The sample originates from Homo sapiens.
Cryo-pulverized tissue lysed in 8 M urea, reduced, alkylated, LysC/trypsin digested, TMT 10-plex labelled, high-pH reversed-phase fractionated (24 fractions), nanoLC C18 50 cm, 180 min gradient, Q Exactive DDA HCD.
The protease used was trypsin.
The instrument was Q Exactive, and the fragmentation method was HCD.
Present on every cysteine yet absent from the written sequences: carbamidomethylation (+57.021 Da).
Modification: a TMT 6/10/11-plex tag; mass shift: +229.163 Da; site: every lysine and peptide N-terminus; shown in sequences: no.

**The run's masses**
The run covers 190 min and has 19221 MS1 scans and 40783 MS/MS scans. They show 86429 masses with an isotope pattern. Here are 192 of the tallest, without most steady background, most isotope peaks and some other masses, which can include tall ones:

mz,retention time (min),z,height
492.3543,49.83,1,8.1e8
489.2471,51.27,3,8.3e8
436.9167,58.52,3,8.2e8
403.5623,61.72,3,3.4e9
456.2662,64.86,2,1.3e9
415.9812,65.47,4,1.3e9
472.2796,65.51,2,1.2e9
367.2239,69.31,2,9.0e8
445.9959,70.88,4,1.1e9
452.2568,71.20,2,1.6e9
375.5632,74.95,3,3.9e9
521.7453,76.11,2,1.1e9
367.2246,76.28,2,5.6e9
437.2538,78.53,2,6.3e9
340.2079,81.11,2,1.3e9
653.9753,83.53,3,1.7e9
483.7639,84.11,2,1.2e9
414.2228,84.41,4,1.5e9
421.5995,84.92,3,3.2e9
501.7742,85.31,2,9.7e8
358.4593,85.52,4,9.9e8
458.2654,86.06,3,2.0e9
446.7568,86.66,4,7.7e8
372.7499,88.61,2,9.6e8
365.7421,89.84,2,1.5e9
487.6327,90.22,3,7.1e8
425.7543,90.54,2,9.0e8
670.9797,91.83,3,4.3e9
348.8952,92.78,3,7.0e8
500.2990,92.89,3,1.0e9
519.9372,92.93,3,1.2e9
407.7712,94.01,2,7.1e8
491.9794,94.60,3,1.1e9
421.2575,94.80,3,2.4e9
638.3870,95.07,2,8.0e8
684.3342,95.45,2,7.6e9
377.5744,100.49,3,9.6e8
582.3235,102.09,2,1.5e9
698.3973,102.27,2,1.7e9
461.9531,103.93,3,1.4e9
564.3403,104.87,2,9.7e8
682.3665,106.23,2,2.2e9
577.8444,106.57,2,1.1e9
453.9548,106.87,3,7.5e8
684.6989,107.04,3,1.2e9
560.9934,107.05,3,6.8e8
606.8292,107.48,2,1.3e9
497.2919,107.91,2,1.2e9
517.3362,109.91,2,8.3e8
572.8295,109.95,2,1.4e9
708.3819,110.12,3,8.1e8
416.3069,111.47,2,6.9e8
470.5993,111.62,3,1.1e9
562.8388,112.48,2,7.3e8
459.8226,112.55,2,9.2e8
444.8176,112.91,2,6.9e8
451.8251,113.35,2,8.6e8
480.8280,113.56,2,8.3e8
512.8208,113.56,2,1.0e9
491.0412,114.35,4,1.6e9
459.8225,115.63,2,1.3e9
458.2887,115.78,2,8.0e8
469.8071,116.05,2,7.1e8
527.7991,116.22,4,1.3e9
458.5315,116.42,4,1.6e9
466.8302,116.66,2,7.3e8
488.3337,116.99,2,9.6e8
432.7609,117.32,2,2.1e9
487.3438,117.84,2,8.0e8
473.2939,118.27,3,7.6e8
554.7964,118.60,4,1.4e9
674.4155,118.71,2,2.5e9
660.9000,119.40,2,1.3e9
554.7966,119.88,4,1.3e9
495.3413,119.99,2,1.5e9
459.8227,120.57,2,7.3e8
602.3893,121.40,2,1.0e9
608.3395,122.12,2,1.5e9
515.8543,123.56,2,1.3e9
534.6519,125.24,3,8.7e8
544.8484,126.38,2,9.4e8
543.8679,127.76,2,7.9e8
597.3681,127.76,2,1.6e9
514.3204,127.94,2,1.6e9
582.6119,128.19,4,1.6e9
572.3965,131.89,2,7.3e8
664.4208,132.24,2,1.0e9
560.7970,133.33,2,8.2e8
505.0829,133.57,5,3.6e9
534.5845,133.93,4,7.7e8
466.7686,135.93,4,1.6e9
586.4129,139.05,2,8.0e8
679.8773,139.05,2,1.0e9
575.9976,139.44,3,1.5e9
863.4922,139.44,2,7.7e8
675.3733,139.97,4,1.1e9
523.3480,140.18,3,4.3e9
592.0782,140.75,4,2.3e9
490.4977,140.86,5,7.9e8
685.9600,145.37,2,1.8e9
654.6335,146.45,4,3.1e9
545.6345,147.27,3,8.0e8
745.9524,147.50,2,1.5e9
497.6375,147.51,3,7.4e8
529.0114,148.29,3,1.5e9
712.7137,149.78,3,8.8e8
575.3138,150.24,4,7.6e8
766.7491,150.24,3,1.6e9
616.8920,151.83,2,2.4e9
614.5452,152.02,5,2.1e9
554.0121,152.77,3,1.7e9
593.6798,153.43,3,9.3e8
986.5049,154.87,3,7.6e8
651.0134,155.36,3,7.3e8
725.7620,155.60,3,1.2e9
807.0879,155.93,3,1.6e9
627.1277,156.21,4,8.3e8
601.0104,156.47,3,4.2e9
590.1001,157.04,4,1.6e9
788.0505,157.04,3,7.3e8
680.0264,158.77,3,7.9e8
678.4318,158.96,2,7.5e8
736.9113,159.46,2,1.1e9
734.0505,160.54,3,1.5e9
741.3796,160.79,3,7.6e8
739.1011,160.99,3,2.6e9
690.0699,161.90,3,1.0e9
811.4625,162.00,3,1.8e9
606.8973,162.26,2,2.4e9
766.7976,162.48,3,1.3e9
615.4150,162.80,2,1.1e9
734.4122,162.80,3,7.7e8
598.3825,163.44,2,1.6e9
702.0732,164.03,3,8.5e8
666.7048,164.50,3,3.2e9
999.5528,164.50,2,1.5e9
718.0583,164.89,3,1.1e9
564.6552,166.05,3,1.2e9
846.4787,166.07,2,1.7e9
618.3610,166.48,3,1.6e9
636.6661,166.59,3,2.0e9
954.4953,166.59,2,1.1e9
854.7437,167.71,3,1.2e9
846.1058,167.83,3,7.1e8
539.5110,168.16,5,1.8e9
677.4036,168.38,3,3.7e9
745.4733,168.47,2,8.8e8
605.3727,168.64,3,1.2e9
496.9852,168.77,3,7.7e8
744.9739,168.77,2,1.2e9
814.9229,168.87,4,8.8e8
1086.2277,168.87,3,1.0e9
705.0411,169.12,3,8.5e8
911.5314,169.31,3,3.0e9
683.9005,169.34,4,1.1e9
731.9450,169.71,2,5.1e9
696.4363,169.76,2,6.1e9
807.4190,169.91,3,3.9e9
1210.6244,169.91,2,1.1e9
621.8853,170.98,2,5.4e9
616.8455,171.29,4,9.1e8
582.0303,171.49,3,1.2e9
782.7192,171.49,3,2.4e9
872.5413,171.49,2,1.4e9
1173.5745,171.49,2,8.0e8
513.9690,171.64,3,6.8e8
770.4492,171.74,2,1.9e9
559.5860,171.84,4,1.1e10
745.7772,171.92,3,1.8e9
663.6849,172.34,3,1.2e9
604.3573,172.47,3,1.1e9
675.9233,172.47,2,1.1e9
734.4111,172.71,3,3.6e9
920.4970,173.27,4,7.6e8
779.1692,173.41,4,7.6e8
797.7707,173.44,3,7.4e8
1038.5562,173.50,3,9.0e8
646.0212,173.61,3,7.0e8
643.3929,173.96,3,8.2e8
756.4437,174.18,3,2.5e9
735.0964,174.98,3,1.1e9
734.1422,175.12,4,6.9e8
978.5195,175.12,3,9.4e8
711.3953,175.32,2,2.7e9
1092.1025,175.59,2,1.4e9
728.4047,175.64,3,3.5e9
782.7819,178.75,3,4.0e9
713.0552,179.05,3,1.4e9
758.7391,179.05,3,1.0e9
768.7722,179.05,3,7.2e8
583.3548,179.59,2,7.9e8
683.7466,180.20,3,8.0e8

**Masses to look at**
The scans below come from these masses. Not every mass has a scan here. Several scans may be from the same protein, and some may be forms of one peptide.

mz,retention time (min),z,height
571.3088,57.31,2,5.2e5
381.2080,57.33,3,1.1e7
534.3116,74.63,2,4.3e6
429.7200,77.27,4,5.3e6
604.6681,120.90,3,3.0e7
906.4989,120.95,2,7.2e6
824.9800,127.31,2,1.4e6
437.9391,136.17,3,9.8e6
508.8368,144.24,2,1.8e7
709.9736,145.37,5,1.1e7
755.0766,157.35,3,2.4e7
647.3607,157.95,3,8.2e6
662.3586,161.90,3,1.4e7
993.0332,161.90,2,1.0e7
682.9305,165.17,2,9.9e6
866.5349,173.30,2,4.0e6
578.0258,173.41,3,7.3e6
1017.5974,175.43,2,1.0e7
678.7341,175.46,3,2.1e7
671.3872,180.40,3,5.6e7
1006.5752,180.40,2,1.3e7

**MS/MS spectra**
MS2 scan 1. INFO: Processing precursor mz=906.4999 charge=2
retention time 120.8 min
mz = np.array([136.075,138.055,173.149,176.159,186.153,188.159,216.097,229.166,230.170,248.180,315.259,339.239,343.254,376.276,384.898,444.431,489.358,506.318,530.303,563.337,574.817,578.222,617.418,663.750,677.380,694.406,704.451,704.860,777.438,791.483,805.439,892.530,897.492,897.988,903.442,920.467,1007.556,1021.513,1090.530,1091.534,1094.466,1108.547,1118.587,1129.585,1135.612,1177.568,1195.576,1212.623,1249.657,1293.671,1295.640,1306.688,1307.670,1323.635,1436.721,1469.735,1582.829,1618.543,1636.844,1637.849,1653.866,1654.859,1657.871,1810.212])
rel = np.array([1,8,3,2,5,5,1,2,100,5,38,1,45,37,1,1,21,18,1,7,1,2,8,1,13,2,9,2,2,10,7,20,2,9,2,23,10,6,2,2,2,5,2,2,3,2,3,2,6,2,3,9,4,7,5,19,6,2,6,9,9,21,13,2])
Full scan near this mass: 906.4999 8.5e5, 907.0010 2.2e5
Assigned peaks:
y1 +K	376.276
y2 +L	489.358
y3 +Q	617.418
y4 +S	704.451
y5 +S	791.483
y6 +T	892.530
y7 +D	1007.556
y8 +Q	1135.612
y9 +N	1249.657
y10 +G	1306.688
y11 +Y	1469.735
b1 +I	343.254
b2 +Y	506.318
b3 +G	563.337
b4 +N	677.380
b5 +Q	805.439
b6 +D	920.467
b7 +T	1021.513
b8 +S	1108.547
b9 +S	1195.576
b10 +Q	1323.635
b11 +L	1436.721
y8-17	1118.587
b6-17	903.442
b8-18	1090.530
b9-18	1177.568
a1	315.259
a10	1295.640
p-18^2+	897.492
p-17^2+	897.988
internal-SQ	216.097
imm. Y	136.075
intact tag	230.170
b8-18 isotope	1091.534
First choice: IYGNQDTSSQLK
Assignment confidence: very strong
Other candidates: none found
Source protein: Inter-alpha-trypsin inhibitor heavy chain H2 (ITIH2, P19823)

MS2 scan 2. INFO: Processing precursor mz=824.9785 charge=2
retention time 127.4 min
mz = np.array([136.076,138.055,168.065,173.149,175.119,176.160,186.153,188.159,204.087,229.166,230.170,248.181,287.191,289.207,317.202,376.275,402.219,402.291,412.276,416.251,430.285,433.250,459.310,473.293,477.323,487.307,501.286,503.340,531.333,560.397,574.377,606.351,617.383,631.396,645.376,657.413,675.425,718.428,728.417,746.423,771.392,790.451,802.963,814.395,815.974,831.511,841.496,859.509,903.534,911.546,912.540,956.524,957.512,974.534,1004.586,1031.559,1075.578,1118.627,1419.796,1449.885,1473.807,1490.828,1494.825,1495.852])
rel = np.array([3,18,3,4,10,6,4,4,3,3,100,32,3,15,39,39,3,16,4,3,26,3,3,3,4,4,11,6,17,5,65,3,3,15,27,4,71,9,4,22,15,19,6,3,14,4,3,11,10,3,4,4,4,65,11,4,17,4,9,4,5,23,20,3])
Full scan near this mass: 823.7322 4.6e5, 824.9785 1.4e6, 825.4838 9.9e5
Assigned peaks:
y1 +K	376.275
y2 +T	477.323
y3 +P	574.377
y4 +T	675.425
y5 +D	790.451
y6 +L	903.534
y7 +T	1004.586
y8 +N	1118.627
b1 +S	317.202
b2 +L	430.285
b3 +T	531.333
b4 +N	645.376
b5 +T	746.423
b6 +L	859.509
b7 +D	974.534
b8 +T	1075.578
y2-18	459.310
y4-18	657.413
b2-18	412.276
b5-18	728.417
b6-18	841.496
b7-18	956.524
b7-17	957.512
a1	289.207
a2	402.291
a3	503.340
a4	617.383
a5	718.428
a6	831.511
p-18^2+	815.974
intact tag	230.170
First choice: SLTNTLDTPTK
Assignment confidence: very strong
Other candidates: none found
Source protein: Hydroxysteroid dehydrogenase-like protein 2 (HSDL2, Q6YN16)

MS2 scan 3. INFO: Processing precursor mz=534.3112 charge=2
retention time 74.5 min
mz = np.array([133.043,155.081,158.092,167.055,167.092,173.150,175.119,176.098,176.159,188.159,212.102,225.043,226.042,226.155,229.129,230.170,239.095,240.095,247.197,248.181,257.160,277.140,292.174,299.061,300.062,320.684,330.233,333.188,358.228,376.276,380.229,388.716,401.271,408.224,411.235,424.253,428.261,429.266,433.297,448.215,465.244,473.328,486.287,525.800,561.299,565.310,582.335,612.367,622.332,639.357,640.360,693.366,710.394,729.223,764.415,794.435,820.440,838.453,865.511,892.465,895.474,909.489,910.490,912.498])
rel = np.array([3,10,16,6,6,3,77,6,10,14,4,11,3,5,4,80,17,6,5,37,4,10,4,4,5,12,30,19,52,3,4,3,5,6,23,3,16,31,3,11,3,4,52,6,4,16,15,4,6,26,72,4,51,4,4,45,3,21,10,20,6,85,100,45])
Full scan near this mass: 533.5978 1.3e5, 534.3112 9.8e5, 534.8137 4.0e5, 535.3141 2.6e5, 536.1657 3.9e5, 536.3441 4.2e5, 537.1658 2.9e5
Assigned peaks:
y1 +R	175.119
y4 +PGV	428.261
y6 +PG	582.335
y7 +G	639.357
y8 +A	710.394
b1 +Q	358.228
b2 +A	429.266
b3 +G	486.287
b5 +PG	640.360
b7 +PG	794.435
y1-17	158.092
y2-17	257.160
y4-17	411.235
y6-17	565.310
y7-17	622.332
y8-17	693.366
a1	330.233
a2	401.271
a5	612.367
p-17^2+	525.800
internal-GP	155.081
internal-GPG	212.102
internal-PGPGV	408.224
intact tag	230.170
First choice: QAGPGPGVR
Assignment confidence: very strong
Other candidates: none found
Source protein: Wolframin (WFS1, O76024)

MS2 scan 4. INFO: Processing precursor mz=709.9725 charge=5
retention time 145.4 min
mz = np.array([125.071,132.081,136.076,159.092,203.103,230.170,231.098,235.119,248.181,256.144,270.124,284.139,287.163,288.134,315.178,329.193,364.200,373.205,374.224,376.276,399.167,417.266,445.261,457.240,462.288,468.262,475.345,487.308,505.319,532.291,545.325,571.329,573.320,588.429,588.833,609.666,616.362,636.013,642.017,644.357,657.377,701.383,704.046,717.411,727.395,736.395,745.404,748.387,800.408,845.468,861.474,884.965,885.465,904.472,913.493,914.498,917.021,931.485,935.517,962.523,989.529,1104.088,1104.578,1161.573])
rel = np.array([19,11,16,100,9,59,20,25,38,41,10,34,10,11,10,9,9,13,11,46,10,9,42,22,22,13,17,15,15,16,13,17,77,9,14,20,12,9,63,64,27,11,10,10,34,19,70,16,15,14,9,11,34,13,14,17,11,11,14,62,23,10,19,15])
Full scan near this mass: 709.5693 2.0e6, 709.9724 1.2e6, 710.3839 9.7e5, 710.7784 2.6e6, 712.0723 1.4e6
Assigned peaks:
y1 +K	376.276
y2 +E	505.319
b2 +SG	374.224
b3 +A	445.261
b4 +Q	573.320
b5 +A	644.357
b6 +T	745.404
b7 +W	931.485
b9 +TE	1161.573
y2-18	487.308
y4-64	748.387
y5-64	861.474
y7-64	989.529
b6-18	727.395
a3	417.266
a4	545.325
a5	616.362
a6	717.411
internal-PHEKVD	935.517
imm. W	159.092
intact tag	230.170
First choice: SGAQATWTELPWPHEKVDGALCM(+15.99)EK isolated at M+1
Assignment confidence: moderate
Other candidates: SGAQATWTELP(+15.99)WPHEKVDGALCMEK isolated at M+1 (very weak); SGAQATWTELPWP(+15.99)HEKVDGALCMEK isolated at M+1 (very weak); SGAQATWTELPW(+15.99)PHEKVDGALCMEK isolated at M+1 (very weak)
Source protein: Hemopexin (HPX, P02790)

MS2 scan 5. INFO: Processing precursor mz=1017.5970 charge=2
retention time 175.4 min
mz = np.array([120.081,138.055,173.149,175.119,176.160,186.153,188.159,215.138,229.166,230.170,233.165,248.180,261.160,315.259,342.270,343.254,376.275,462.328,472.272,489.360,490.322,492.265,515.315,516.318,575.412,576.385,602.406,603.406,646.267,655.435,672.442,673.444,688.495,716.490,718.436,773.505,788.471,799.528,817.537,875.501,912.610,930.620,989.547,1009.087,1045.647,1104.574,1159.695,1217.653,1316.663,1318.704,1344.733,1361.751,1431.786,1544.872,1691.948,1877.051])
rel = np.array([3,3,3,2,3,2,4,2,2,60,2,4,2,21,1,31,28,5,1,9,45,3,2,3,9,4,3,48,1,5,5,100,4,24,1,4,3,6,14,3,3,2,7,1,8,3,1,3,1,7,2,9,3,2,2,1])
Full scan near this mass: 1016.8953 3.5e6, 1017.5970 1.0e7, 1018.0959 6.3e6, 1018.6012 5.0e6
Assigned peaks:
y1 +K	376.275
y2 +L	489.360
y3 +S	576.385
y4 +P	673.444
y5 +D	788.471
y6 +S	875.501
y7 +N	989.547
y8 +D	1104.574
y9 +L	1217.653
y10 +T	1318.704
y11 +I	1431.786
y12 +L	1544.872
y13 +F	1691.948
b1 +I	343.254
b2 +F	490.322
b3 +L	603.406
b4 +I	716.490
b5 +T	817.537
b6 +L	930.620
b7 +D	1045.647
b8 +N	1159.695
b10 +SD	1361.751
y4-18	655.435
b5-18	799.528
b6-18	912.610
b10-17	1344.733
a1	315.259
a2	462.328
a3	575.412
a4	688.495
p-17^2+	1009.087
internal-IT	215.138
internal-FL-28	233.165
internal-FL	261.160
imm. F	120.081
intact tag	230.170
First choice: IFLITLDNSDPSLK
Assignment confidence: very strong
Other candidates: none found
Source protein: Ubiquitin conjugation factor E4 A (UBE4A, Q14139)

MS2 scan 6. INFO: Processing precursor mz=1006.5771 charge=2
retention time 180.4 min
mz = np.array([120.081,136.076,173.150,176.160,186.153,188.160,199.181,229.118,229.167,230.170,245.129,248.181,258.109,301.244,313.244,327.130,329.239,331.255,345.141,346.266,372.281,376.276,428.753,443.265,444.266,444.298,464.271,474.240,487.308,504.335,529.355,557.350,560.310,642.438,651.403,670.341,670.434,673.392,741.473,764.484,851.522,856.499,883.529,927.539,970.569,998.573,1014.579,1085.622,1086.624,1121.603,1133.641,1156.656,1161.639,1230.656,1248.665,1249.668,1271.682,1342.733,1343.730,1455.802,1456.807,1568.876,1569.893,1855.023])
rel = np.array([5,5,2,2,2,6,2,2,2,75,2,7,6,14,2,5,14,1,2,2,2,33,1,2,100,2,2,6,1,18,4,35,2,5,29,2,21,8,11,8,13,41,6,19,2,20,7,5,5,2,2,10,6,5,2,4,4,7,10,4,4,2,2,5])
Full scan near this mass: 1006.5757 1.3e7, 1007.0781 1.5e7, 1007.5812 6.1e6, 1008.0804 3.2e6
Assigned peaks:
y1 +K	376.276
y2 +Q	504.335
y3 +F	651.403
y4 +I	764.484
y5 +S	851.522
y6 +Y	1014.579
y7 +A	1085.622
y8 +A	1156.656
y9 +D	1271.682
y10 +A	1342.733
y11 +I	1455.802
y12 +I	1568.876
b1 +V	329.239
b2 +D	444.266
b3 +I	557.350
b4 +I	670.434
b5 +A	741.473
b6 +D	856.499
b7 +A	927.539
b8 +A	998.573
b9 +Y	1161.639
b10 +S	1248.665
y2-17	487.308
b10-18	1230.656
b11-18	1343.730
a1	301.244
a3	529.355
a4	642.438
a9	1133.641
internal-DI	229.118
internal-ADA	258.109
imm. F	120.081
imm. Y	136.076
intact tag	230.170
y7 isotope	1086.624
y11 isotope	1456.807
First choice: VDIIADAAYSIFQK
Assignment confidence: very strong
Other candidates: none found
Source protein: Hydroxysteroid dehydrogenase-like protein 2 (HSDL2, Q6YN16)

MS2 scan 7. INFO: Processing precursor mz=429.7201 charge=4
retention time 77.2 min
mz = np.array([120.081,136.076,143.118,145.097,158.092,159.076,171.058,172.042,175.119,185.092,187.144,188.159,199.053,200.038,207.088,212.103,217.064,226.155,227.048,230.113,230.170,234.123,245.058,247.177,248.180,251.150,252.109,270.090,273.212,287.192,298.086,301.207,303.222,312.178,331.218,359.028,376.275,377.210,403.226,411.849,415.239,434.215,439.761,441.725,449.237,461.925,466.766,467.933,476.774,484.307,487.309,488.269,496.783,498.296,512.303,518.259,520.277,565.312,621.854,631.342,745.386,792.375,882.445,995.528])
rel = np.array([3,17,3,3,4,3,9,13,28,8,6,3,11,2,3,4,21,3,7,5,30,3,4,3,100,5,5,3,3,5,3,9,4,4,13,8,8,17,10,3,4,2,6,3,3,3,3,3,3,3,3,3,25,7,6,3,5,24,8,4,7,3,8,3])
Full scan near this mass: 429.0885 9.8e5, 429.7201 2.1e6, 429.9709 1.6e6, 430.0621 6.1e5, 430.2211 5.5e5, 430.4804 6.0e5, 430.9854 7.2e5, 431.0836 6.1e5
Assigned peaks: no ion series assigned
First choice: no peptide assigned

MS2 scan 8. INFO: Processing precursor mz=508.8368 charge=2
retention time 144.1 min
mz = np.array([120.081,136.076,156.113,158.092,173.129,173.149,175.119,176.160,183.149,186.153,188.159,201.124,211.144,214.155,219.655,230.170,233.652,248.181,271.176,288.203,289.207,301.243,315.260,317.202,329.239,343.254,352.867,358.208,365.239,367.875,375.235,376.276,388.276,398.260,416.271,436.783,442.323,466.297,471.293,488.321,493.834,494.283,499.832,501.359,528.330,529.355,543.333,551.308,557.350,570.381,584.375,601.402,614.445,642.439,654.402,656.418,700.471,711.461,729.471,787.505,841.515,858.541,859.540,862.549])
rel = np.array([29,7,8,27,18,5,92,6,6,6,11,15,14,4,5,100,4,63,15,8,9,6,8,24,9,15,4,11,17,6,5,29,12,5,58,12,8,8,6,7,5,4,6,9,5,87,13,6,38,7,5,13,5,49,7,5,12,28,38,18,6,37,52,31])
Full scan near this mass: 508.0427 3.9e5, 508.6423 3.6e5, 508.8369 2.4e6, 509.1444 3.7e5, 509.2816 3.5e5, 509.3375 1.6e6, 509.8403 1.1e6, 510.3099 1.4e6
Assigned peaks:
y1 +R	175.119
y2 +L	288.203
y3 +S	375.235
y4 +L	488.321
y5 +L	601.402
y6 +V	700.471
b1 +S	317.202
b2 +V	416.271
b3 +L	529.355
b4 +L	642.439
b5 +S	729.471
y1-17	158.092
y2-17	271.176
y3-17	358.208
y4-17	471.293
y5-17	584.375
b2-18	398.260
b5-18	711.461
a1	289.207
a2	388.276
a3	501.359
a4	614.445
p-18^2+	499.832
internal-LS-28	173.129
internal-LS	201.124
intact tag	230.170
First choice: SVLLSLR
Assignment confidence: strong
Other candidates: SVILSLR (very weak)
Source protein: Wolframin (WFS1, O76024) (or a close relative)

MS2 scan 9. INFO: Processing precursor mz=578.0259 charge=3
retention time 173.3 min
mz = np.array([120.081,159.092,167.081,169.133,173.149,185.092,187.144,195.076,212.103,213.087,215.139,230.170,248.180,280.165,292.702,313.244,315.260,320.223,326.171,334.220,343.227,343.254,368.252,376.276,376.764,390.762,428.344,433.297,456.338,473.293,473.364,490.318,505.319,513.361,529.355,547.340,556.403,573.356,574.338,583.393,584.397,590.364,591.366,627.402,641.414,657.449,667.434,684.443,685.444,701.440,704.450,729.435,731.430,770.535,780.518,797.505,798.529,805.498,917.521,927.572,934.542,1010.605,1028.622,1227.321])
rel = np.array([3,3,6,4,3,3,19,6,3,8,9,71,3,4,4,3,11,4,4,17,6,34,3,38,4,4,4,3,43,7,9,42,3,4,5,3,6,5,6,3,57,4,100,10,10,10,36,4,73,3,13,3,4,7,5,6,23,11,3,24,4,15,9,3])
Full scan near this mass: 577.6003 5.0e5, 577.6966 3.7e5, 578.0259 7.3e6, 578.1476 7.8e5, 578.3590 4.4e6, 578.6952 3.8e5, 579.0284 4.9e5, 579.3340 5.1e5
Assigned peaks:
y1 +K	376.276
y2 +N	490.318
y3 +T	591.366
y4 +I	704.450
y5 +T	805.498
y6 +E	934.542
b1 +L	343.254
b2 +L	456.338
b3 +Q	584.397
b4 +T	685.444
b5 +L	798.529
b6 +E	927.572
b7 +T	1028.622
y2-17	473.293
y3-18	573.356
y3-17	574.338
y6-17	917.521
b4-18	667.434
b5-18	780.518
b7-18	1010.605
a1	315.260
a2	428.344
a3	556.403
a4	657.449
a5	770.535
internal-TL-28	187.144
internal-TL	215.139
intact tag	230.170
First choice: LLQTLETITNK
Assignment confidence: very strong
Other candidates: none found
Source protein: Sushi, von Willebrand factor type A, EGF and pentraxin domain-containing protein 1 (SVEP1, Q4LDE5)

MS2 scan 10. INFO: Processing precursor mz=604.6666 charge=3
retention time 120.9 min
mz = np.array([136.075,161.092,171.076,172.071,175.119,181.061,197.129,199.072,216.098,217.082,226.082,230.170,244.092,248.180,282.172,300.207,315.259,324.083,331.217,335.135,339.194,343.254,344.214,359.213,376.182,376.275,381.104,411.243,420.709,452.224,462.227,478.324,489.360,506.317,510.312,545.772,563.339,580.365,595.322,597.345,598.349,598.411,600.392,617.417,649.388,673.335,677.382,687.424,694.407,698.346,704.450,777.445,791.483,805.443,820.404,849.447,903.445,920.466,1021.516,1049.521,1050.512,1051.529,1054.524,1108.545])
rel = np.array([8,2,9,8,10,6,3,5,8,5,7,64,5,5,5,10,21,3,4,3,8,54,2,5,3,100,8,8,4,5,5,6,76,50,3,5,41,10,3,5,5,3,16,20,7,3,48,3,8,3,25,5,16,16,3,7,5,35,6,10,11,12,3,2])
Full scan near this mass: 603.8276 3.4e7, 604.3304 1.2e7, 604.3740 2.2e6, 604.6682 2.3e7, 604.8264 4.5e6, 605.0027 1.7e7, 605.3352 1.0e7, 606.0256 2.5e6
The same neutral mass as scan 1, at another charge and at about the same time. Recurring here: that scan's b6, b7, b8, y1, y2, y3, y4 and y5.
Assigned peaks:
y1 +K	376.275
y2 +L	489.360
y3 +Q	617.417
y4 +S	704.450
y5 +S	791.483
b1 +I	343.254
b2 +Y	506.317
b3 +G	563.339
b4 +N	677.382
b5 +Q	805.443
b6 +D	920.466
b7 +T	1021.516
b8 +S	1108.545
y3-17	600.392
y4-17	687.424
y4-17^2+	344.214
b6-17	903.445
a1	315.259
a2	478.324
a4	649.388
a5	777.445
internal-GN	172.071
internal-DT-18	199.072
internal-SQ	216.098
internal-DT	217.082
internal-QD	244.092
internal-YGN	335.135
imm. Y	136.075
intact tag	230.170
First choice: IYGNQDTSSQLK
Assignment confidence: very strong
Other candidates: none found
Source protein: Inter-alpha-trypsin inhibitor heavy chain H2 (ITIH2, P19823)

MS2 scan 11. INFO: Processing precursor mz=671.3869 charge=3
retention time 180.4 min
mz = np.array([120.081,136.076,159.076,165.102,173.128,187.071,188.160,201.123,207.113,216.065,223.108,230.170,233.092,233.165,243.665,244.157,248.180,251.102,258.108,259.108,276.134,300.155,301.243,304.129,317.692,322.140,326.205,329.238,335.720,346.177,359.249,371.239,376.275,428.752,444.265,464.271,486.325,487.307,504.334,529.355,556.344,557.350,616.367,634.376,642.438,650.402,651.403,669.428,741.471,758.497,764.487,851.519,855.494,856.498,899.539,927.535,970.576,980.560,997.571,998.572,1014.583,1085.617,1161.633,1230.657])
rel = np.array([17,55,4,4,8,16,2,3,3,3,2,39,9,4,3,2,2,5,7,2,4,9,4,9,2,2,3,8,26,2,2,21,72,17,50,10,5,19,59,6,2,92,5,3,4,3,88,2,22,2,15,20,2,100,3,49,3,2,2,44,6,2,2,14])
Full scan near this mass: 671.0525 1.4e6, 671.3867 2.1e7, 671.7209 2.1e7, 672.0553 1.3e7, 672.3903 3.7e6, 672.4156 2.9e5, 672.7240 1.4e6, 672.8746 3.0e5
The same neutral mass as scan 6, at another charge and at about the same time. The peaks in common include that scan's b9, y1, y2, y3, y4, y5, y6 and y7.
Assigned peaks:
y1 +K	376.275
y2 +Q	504.334
y3 +F	651.403
y3^2+	326.205
y4 +I	764.487
y5 +S	851.519
y6 +Y	1014.583
y7 +A	1085.617
b1 +V	329.238
b2 +D	444.265
b3 +I	557.350
b5 +IA	741.471
b6 +D	856.498
b7 +A	927.535
b8 +A	998.572
b9 +Y	1161.633
y1-17	359.249
y2-18	486.325
y2-17	487.307
y2-17^2+	244.157
y3-17	634.376
y3-17^2+	317.692
b8-18	980.560
b10-18	1230.657
a1	301.243
a3	529.355
a7	899.539
a8	970.576
internal-AD-28	159.076
internal-SI-28	173.128
internal-AD	187.071
internal-SI	201.123
internal-YS-28	223.108
internal-YS-18	233.092
internal-YS	251.102
internal-ADA	258.108
internal-FQ	276.134
internal-IAD	300.155
internal-AYS-18	304.129
internal-AYS	322.140
imm. F	120.081
imm. Y	136.076
intact tag	230.170
First choice: VDIIADAAYSIFQK
Assignment confidence: very strong
Other candidates: none found
Source protein: Hydroxysteroid dehydrogenase-like protein 2 (HSDL2, Q6YN16)

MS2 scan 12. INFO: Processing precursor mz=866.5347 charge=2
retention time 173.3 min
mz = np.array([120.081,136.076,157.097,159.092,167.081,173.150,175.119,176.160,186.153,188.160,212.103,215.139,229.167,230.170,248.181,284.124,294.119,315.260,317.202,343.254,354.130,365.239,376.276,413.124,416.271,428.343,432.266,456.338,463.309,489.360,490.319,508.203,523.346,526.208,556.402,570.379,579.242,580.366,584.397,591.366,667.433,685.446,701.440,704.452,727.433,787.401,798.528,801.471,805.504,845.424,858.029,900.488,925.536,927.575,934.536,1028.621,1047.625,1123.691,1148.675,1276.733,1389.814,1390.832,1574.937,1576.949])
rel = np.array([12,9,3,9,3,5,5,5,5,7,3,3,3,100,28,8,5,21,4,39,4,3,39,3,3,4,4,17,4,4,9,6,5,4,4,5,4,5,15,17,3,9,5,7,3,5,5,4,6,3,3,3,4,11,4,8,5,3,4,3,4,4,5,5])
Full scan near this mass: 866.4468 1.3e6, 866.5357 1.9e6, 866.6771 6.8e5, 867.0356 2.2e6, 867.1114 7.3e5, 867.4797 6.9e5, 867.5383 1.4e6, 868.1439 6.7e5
Same neutral mass as scan 9, at another charge and at about the same time. Recurring here: scan 9's b6, b7, y1, y2, y3, y4, y5 and y6.
Assigned peaks:
y1 +K	376.276
y2 +N	490.319
y3 +T	591.366
y4 +I	704.452
y5 +T	805.504
y6 +E	934.536
y7 +L	1047.625
y8 +T	1148.675
y9 +Q	1276.733
y10 +L	1389.814
b1 +L	343.254
b2 +L	456.338
b3 +Q	584.397
b4 +T	685.446
b5 +L	798.528
b6 +E	927.575
b7 +T	1028.621
b4-18	667.433
b8-18	1123.691
a1	315.260
a2	428.343
a3	556.402
p-17^2+	858.029
internal-TL	215.139
intact tag	230.170
First choice: LLQTLETITNK
Assignment confidence: very strong
Other candidates: none found
Source protein: Sushi, von Willebrand factor type A, EGF and pentraxin domain-containing protein 1 (SVEP1, Q4LDE5)

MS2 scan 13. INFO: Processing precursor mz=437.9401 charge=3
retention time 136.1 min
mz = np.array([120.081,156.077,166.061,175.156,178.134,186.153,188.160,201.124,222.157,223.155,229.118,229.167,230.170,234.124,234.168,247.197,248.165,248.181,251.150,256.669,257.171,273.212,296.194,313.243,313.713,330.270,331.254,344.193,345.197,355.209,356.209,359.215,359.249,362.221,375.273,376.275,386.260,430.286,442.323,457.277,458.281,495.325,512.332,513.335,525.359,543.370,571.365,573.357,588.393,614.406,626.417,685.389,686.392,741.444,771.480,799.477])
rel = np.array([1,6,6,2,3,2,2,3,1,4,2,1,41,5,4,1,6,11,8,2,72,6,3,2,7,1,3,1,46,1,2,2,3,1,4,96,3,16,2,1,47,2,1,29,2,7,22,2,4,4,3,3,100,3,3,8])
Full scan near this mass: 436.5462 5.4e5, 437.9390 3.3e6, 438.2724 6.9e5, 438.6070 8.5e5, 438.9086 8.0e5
Assigned peaks:
y1 +K	376.275
y2 +H	513.335
y2^2+	257.171
y3 +L	626.417
y3^2+	313.713
y4 +D	741.444
b1 +D	345.197
b2 +L	458.281
b3 +L	571.365
b4 +D	686.392
b5 +L	799.477
y1-17	359.249
y2-18	495.325
y4-18^2+	362.221
a2	430.286
a3	543.370
a5	771.480
internal-LD-28	201.124
internal-LH-28	223.155
internal-LD	229.118
internal-LH	251.150
intact tag	230.170
First choice: DLLDLHK
Assignment confidence: very strong
Other candidates: none found
Source protein: Acidic fibroblast growth factor intracellular-binding protein (FIBP, O43427)

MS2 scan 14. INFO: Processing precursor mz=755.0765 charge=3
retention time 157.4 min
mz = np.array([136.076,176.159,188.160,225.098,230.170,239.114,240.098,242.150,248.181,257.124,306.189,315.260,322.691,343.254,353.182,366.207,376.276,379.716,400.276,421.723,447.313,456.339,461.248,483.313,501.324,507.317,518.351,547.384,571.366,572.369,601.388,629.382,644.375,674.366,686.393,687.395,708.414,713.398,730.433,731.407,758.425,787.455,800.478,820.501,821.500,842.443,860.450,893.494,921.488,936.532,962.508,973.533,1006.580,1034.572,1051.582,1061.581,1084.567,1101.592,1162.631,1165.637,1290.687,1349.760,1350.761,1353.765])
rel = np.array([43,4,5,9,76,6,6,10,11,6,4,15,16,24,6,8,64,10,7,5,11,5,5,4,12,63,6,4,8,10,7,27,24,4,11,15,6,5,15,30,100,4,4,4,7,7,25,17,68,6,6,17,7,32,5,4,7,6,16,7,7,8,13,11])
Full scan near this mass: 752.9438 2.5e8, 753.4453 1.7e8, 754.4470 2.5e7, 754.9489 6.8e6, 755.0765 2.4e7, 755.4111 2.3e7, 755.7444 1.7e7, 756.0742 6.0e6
Assigned peaks:
y1 +K	376.276
y2 +M	507.317
y3 +H	644.375
y3^2+	322.691
y4 +S	731.407
y4^2+	366.207
y5 +E	860.450
y6 +L	973.533
y7 +Q	1101.592
b1 +L	343.254
b2 +G	400.276
b3 +T	501.324
b4 +Q	629.382
b5 +E	758.425
b6 +Y	921.488
b7 +L	1034.572
b8 +Q	1162.631
b9 +Q	1290.687
y4-18	713.398
y5-18	842.443
y5-18^2+	421.723
y7-17	1084.567
b3-18	483.313
a1	315.260
a4	601.388
a5	730.433
a6	893.494
a7	1006.580
internal-SH	225.098
internal-LQ	242.150
internal-QQ	257.124
imm. Y	136.076
intact tag	230.170
First choice: LGTQEYLQQLESHMK
Assignment confidence: very strong
Other candidates: none found
Source protein: Enhancer of mRNA-decapping protein 4 (EDC4, Q6P2E9)

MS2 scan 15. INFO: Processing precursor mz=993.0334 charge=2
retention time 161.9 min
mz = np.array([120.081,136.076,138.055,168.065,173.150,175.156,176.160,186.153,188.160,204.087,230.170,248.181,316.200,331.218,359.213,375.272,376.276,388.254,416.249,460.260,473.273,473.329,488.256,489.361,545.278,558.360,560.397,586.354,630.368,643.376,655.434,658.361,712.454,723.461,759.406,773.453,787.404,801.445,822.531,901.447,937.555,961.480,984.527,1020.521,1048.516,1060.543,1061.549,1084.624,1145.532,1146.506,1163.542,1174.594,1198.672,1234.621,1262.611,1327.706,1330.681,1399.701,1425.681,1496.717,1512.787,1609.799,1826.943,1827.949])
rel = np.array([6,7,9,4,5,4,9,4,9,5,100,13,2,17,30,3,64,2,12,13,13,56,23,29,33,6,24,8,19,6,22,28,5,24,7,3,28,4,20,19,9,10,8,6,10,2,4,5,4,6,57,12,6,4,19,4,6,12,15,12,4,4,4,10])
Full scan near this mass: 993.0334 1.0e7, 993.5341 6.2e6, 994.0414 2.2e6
Assigned peaks:
y1 +K	376.276
y2 +I	489.361
y3 +A	560.397
y4 +Y	723.461
y5 +V	822.531
y6 +D	937.555
y7 +F	1084.624
y8 +N	1198.672
y9 +E	1327.706
b1 +E	359.213
b2 +E	488.256
b3 +G	545.278
b4 +I	658.361
b5 +E	787.404
b6 +N	901.447
b7 +F	1048.516
b8 +D	1163.542
b9 +V	1262.611
b10 +Y	1425.681
b11 +A	1496.717
b12 +I	1609.799
b8-18	1145.532
b8-17	1146.506
a1	331.218
a2	460.260
a4	630.368
a5	759.406
a7	1020.521
a9	1234.621
p-17^2+	984.527
imm. F	120.081
imm. Y	136.076
intact tag	230.170
First choice: EEGIENFDVYAIK
Assignment confidence: very strong
Other candidates: none found
Source protein: Hydroxysteroid dehydrogenase-like protein 2 (HSDL2, Q6YN16)

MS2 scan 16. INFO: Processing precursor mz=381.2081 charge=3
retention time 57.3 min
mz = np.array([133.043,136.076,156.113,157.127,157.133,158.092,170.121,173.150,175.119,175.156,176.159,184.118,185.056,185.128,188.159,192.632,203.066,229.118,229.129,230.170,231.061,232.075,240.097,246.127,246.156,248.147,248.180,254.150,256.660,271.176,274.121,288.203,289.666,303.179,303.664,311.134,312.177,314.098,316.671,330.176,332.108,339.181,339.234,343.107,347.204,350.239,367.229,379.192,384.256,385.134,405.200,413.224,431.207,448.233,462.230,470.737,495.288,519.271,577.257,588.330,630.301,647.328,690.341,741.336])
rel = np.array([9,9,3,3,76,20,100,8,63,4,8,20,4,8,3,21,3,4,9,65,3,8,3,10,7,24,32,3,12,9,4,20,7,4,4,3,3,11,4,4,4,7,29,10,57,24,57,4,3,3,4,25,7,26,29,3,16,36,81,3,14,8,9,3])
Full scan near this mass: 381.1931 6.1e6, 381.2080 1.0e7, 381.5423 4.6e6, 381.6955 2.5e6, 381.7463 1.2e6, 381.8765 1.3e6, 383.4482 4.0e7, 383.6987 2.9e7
Assigned peaks:
y1 +R	175.119
y2 +L	288.203
y3 +C	448.233
y4 +A	519.271
y5 +Q	647.328
b1 +H	367.229
b1^2+	184.118
b2 +Q	495.288
b2^2+	248.147
b3^2+ +Q	312.177
y1-17	158.092
y2-17	271.176
y3-17	431.207
y5-17	630.301
b3-17^2+	303.664
b4-17^2+	339.181
a1	339.234
imm. C(cam)	133.043
intact tag	230.170
First choice: HQQACLR
Assignment confidence: very strong
Other candidates: none found
Source protein: Pleckstrin homology domain-containing family A member 5 (PLEKHA5, Q9HAU0)

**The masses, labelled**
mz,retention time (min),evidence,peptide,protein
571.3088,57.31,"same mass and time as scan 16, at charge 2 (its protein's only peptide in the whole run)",HQQACLR,PLEKHA5 (rests on one peptide)
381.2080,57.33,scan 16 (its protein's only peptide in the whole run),HQQACLR,PLEKHA5 (rests on one peptide)
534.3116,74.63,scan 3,QAGPGPGVR,WFS1
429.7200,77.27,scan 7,unknown,-
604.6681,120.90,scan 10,IYGNQDTSSQLK,ITIH2
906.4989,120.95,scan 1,IYGNQDTSSQLK,ITIH2
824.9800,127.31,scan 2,SLTNTLDTPTK,HSDL2
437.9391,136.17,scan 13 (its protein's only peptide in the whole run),DLLDLHK,FIBP (rests on one peptide)
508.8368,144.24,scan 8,SVLLSLR,WFS1 (or a close relative)
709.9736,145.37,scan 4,SGAQATWTELPWPHEKVDGALCM(+15.99)EK isolated at M+1 (site uncertain),HPX
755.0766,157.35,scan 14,LGTQEYLQQLESHMK,EDC4
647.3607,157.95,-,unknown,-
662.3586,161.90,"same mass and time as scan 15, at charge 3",EEGIENFDVYAIK,HSDL2
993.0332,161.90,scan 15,EEGIENFDVYAIK,HSDL2
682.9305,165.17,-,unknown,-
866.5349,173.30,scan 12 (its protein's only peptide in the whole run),LLQTLETITNK,SVEP1 (rests on one peptide)
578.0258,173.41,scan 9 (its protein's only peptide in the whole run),LLQTLETITNK,SVEP1 (rests on one peptide)
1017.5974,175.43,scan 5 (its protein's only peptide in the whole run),IFLITLDNSDPSLK,UBE4A (rests on one peptide)
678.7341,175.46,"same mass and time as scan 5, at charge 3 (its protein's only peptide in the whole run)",IFLITLDNSDPSLK,UBE4A (rests on one peptide)
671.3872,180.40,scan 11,VDIIADAAYSIFQK,HSDL2
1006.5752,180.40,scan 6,VDIIADAAYSIFQK,HSDL2

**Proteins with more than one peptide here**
- Scans 2, 6, 11 and 15: 3 peptides of Hydroxysteroid dehydrogenase-like protein 2 (HSDL2, Q6YN16). These scans cover residues 106-116, 221-234 and 251-263 of its 418 residues.
- Scans 3 and 8: 2 peptides of Wolframin (WFS1, O76024). These scans cover residues 47-55 and 812-818 of its 890 residues. 1 of the peptides could also come from a close relative.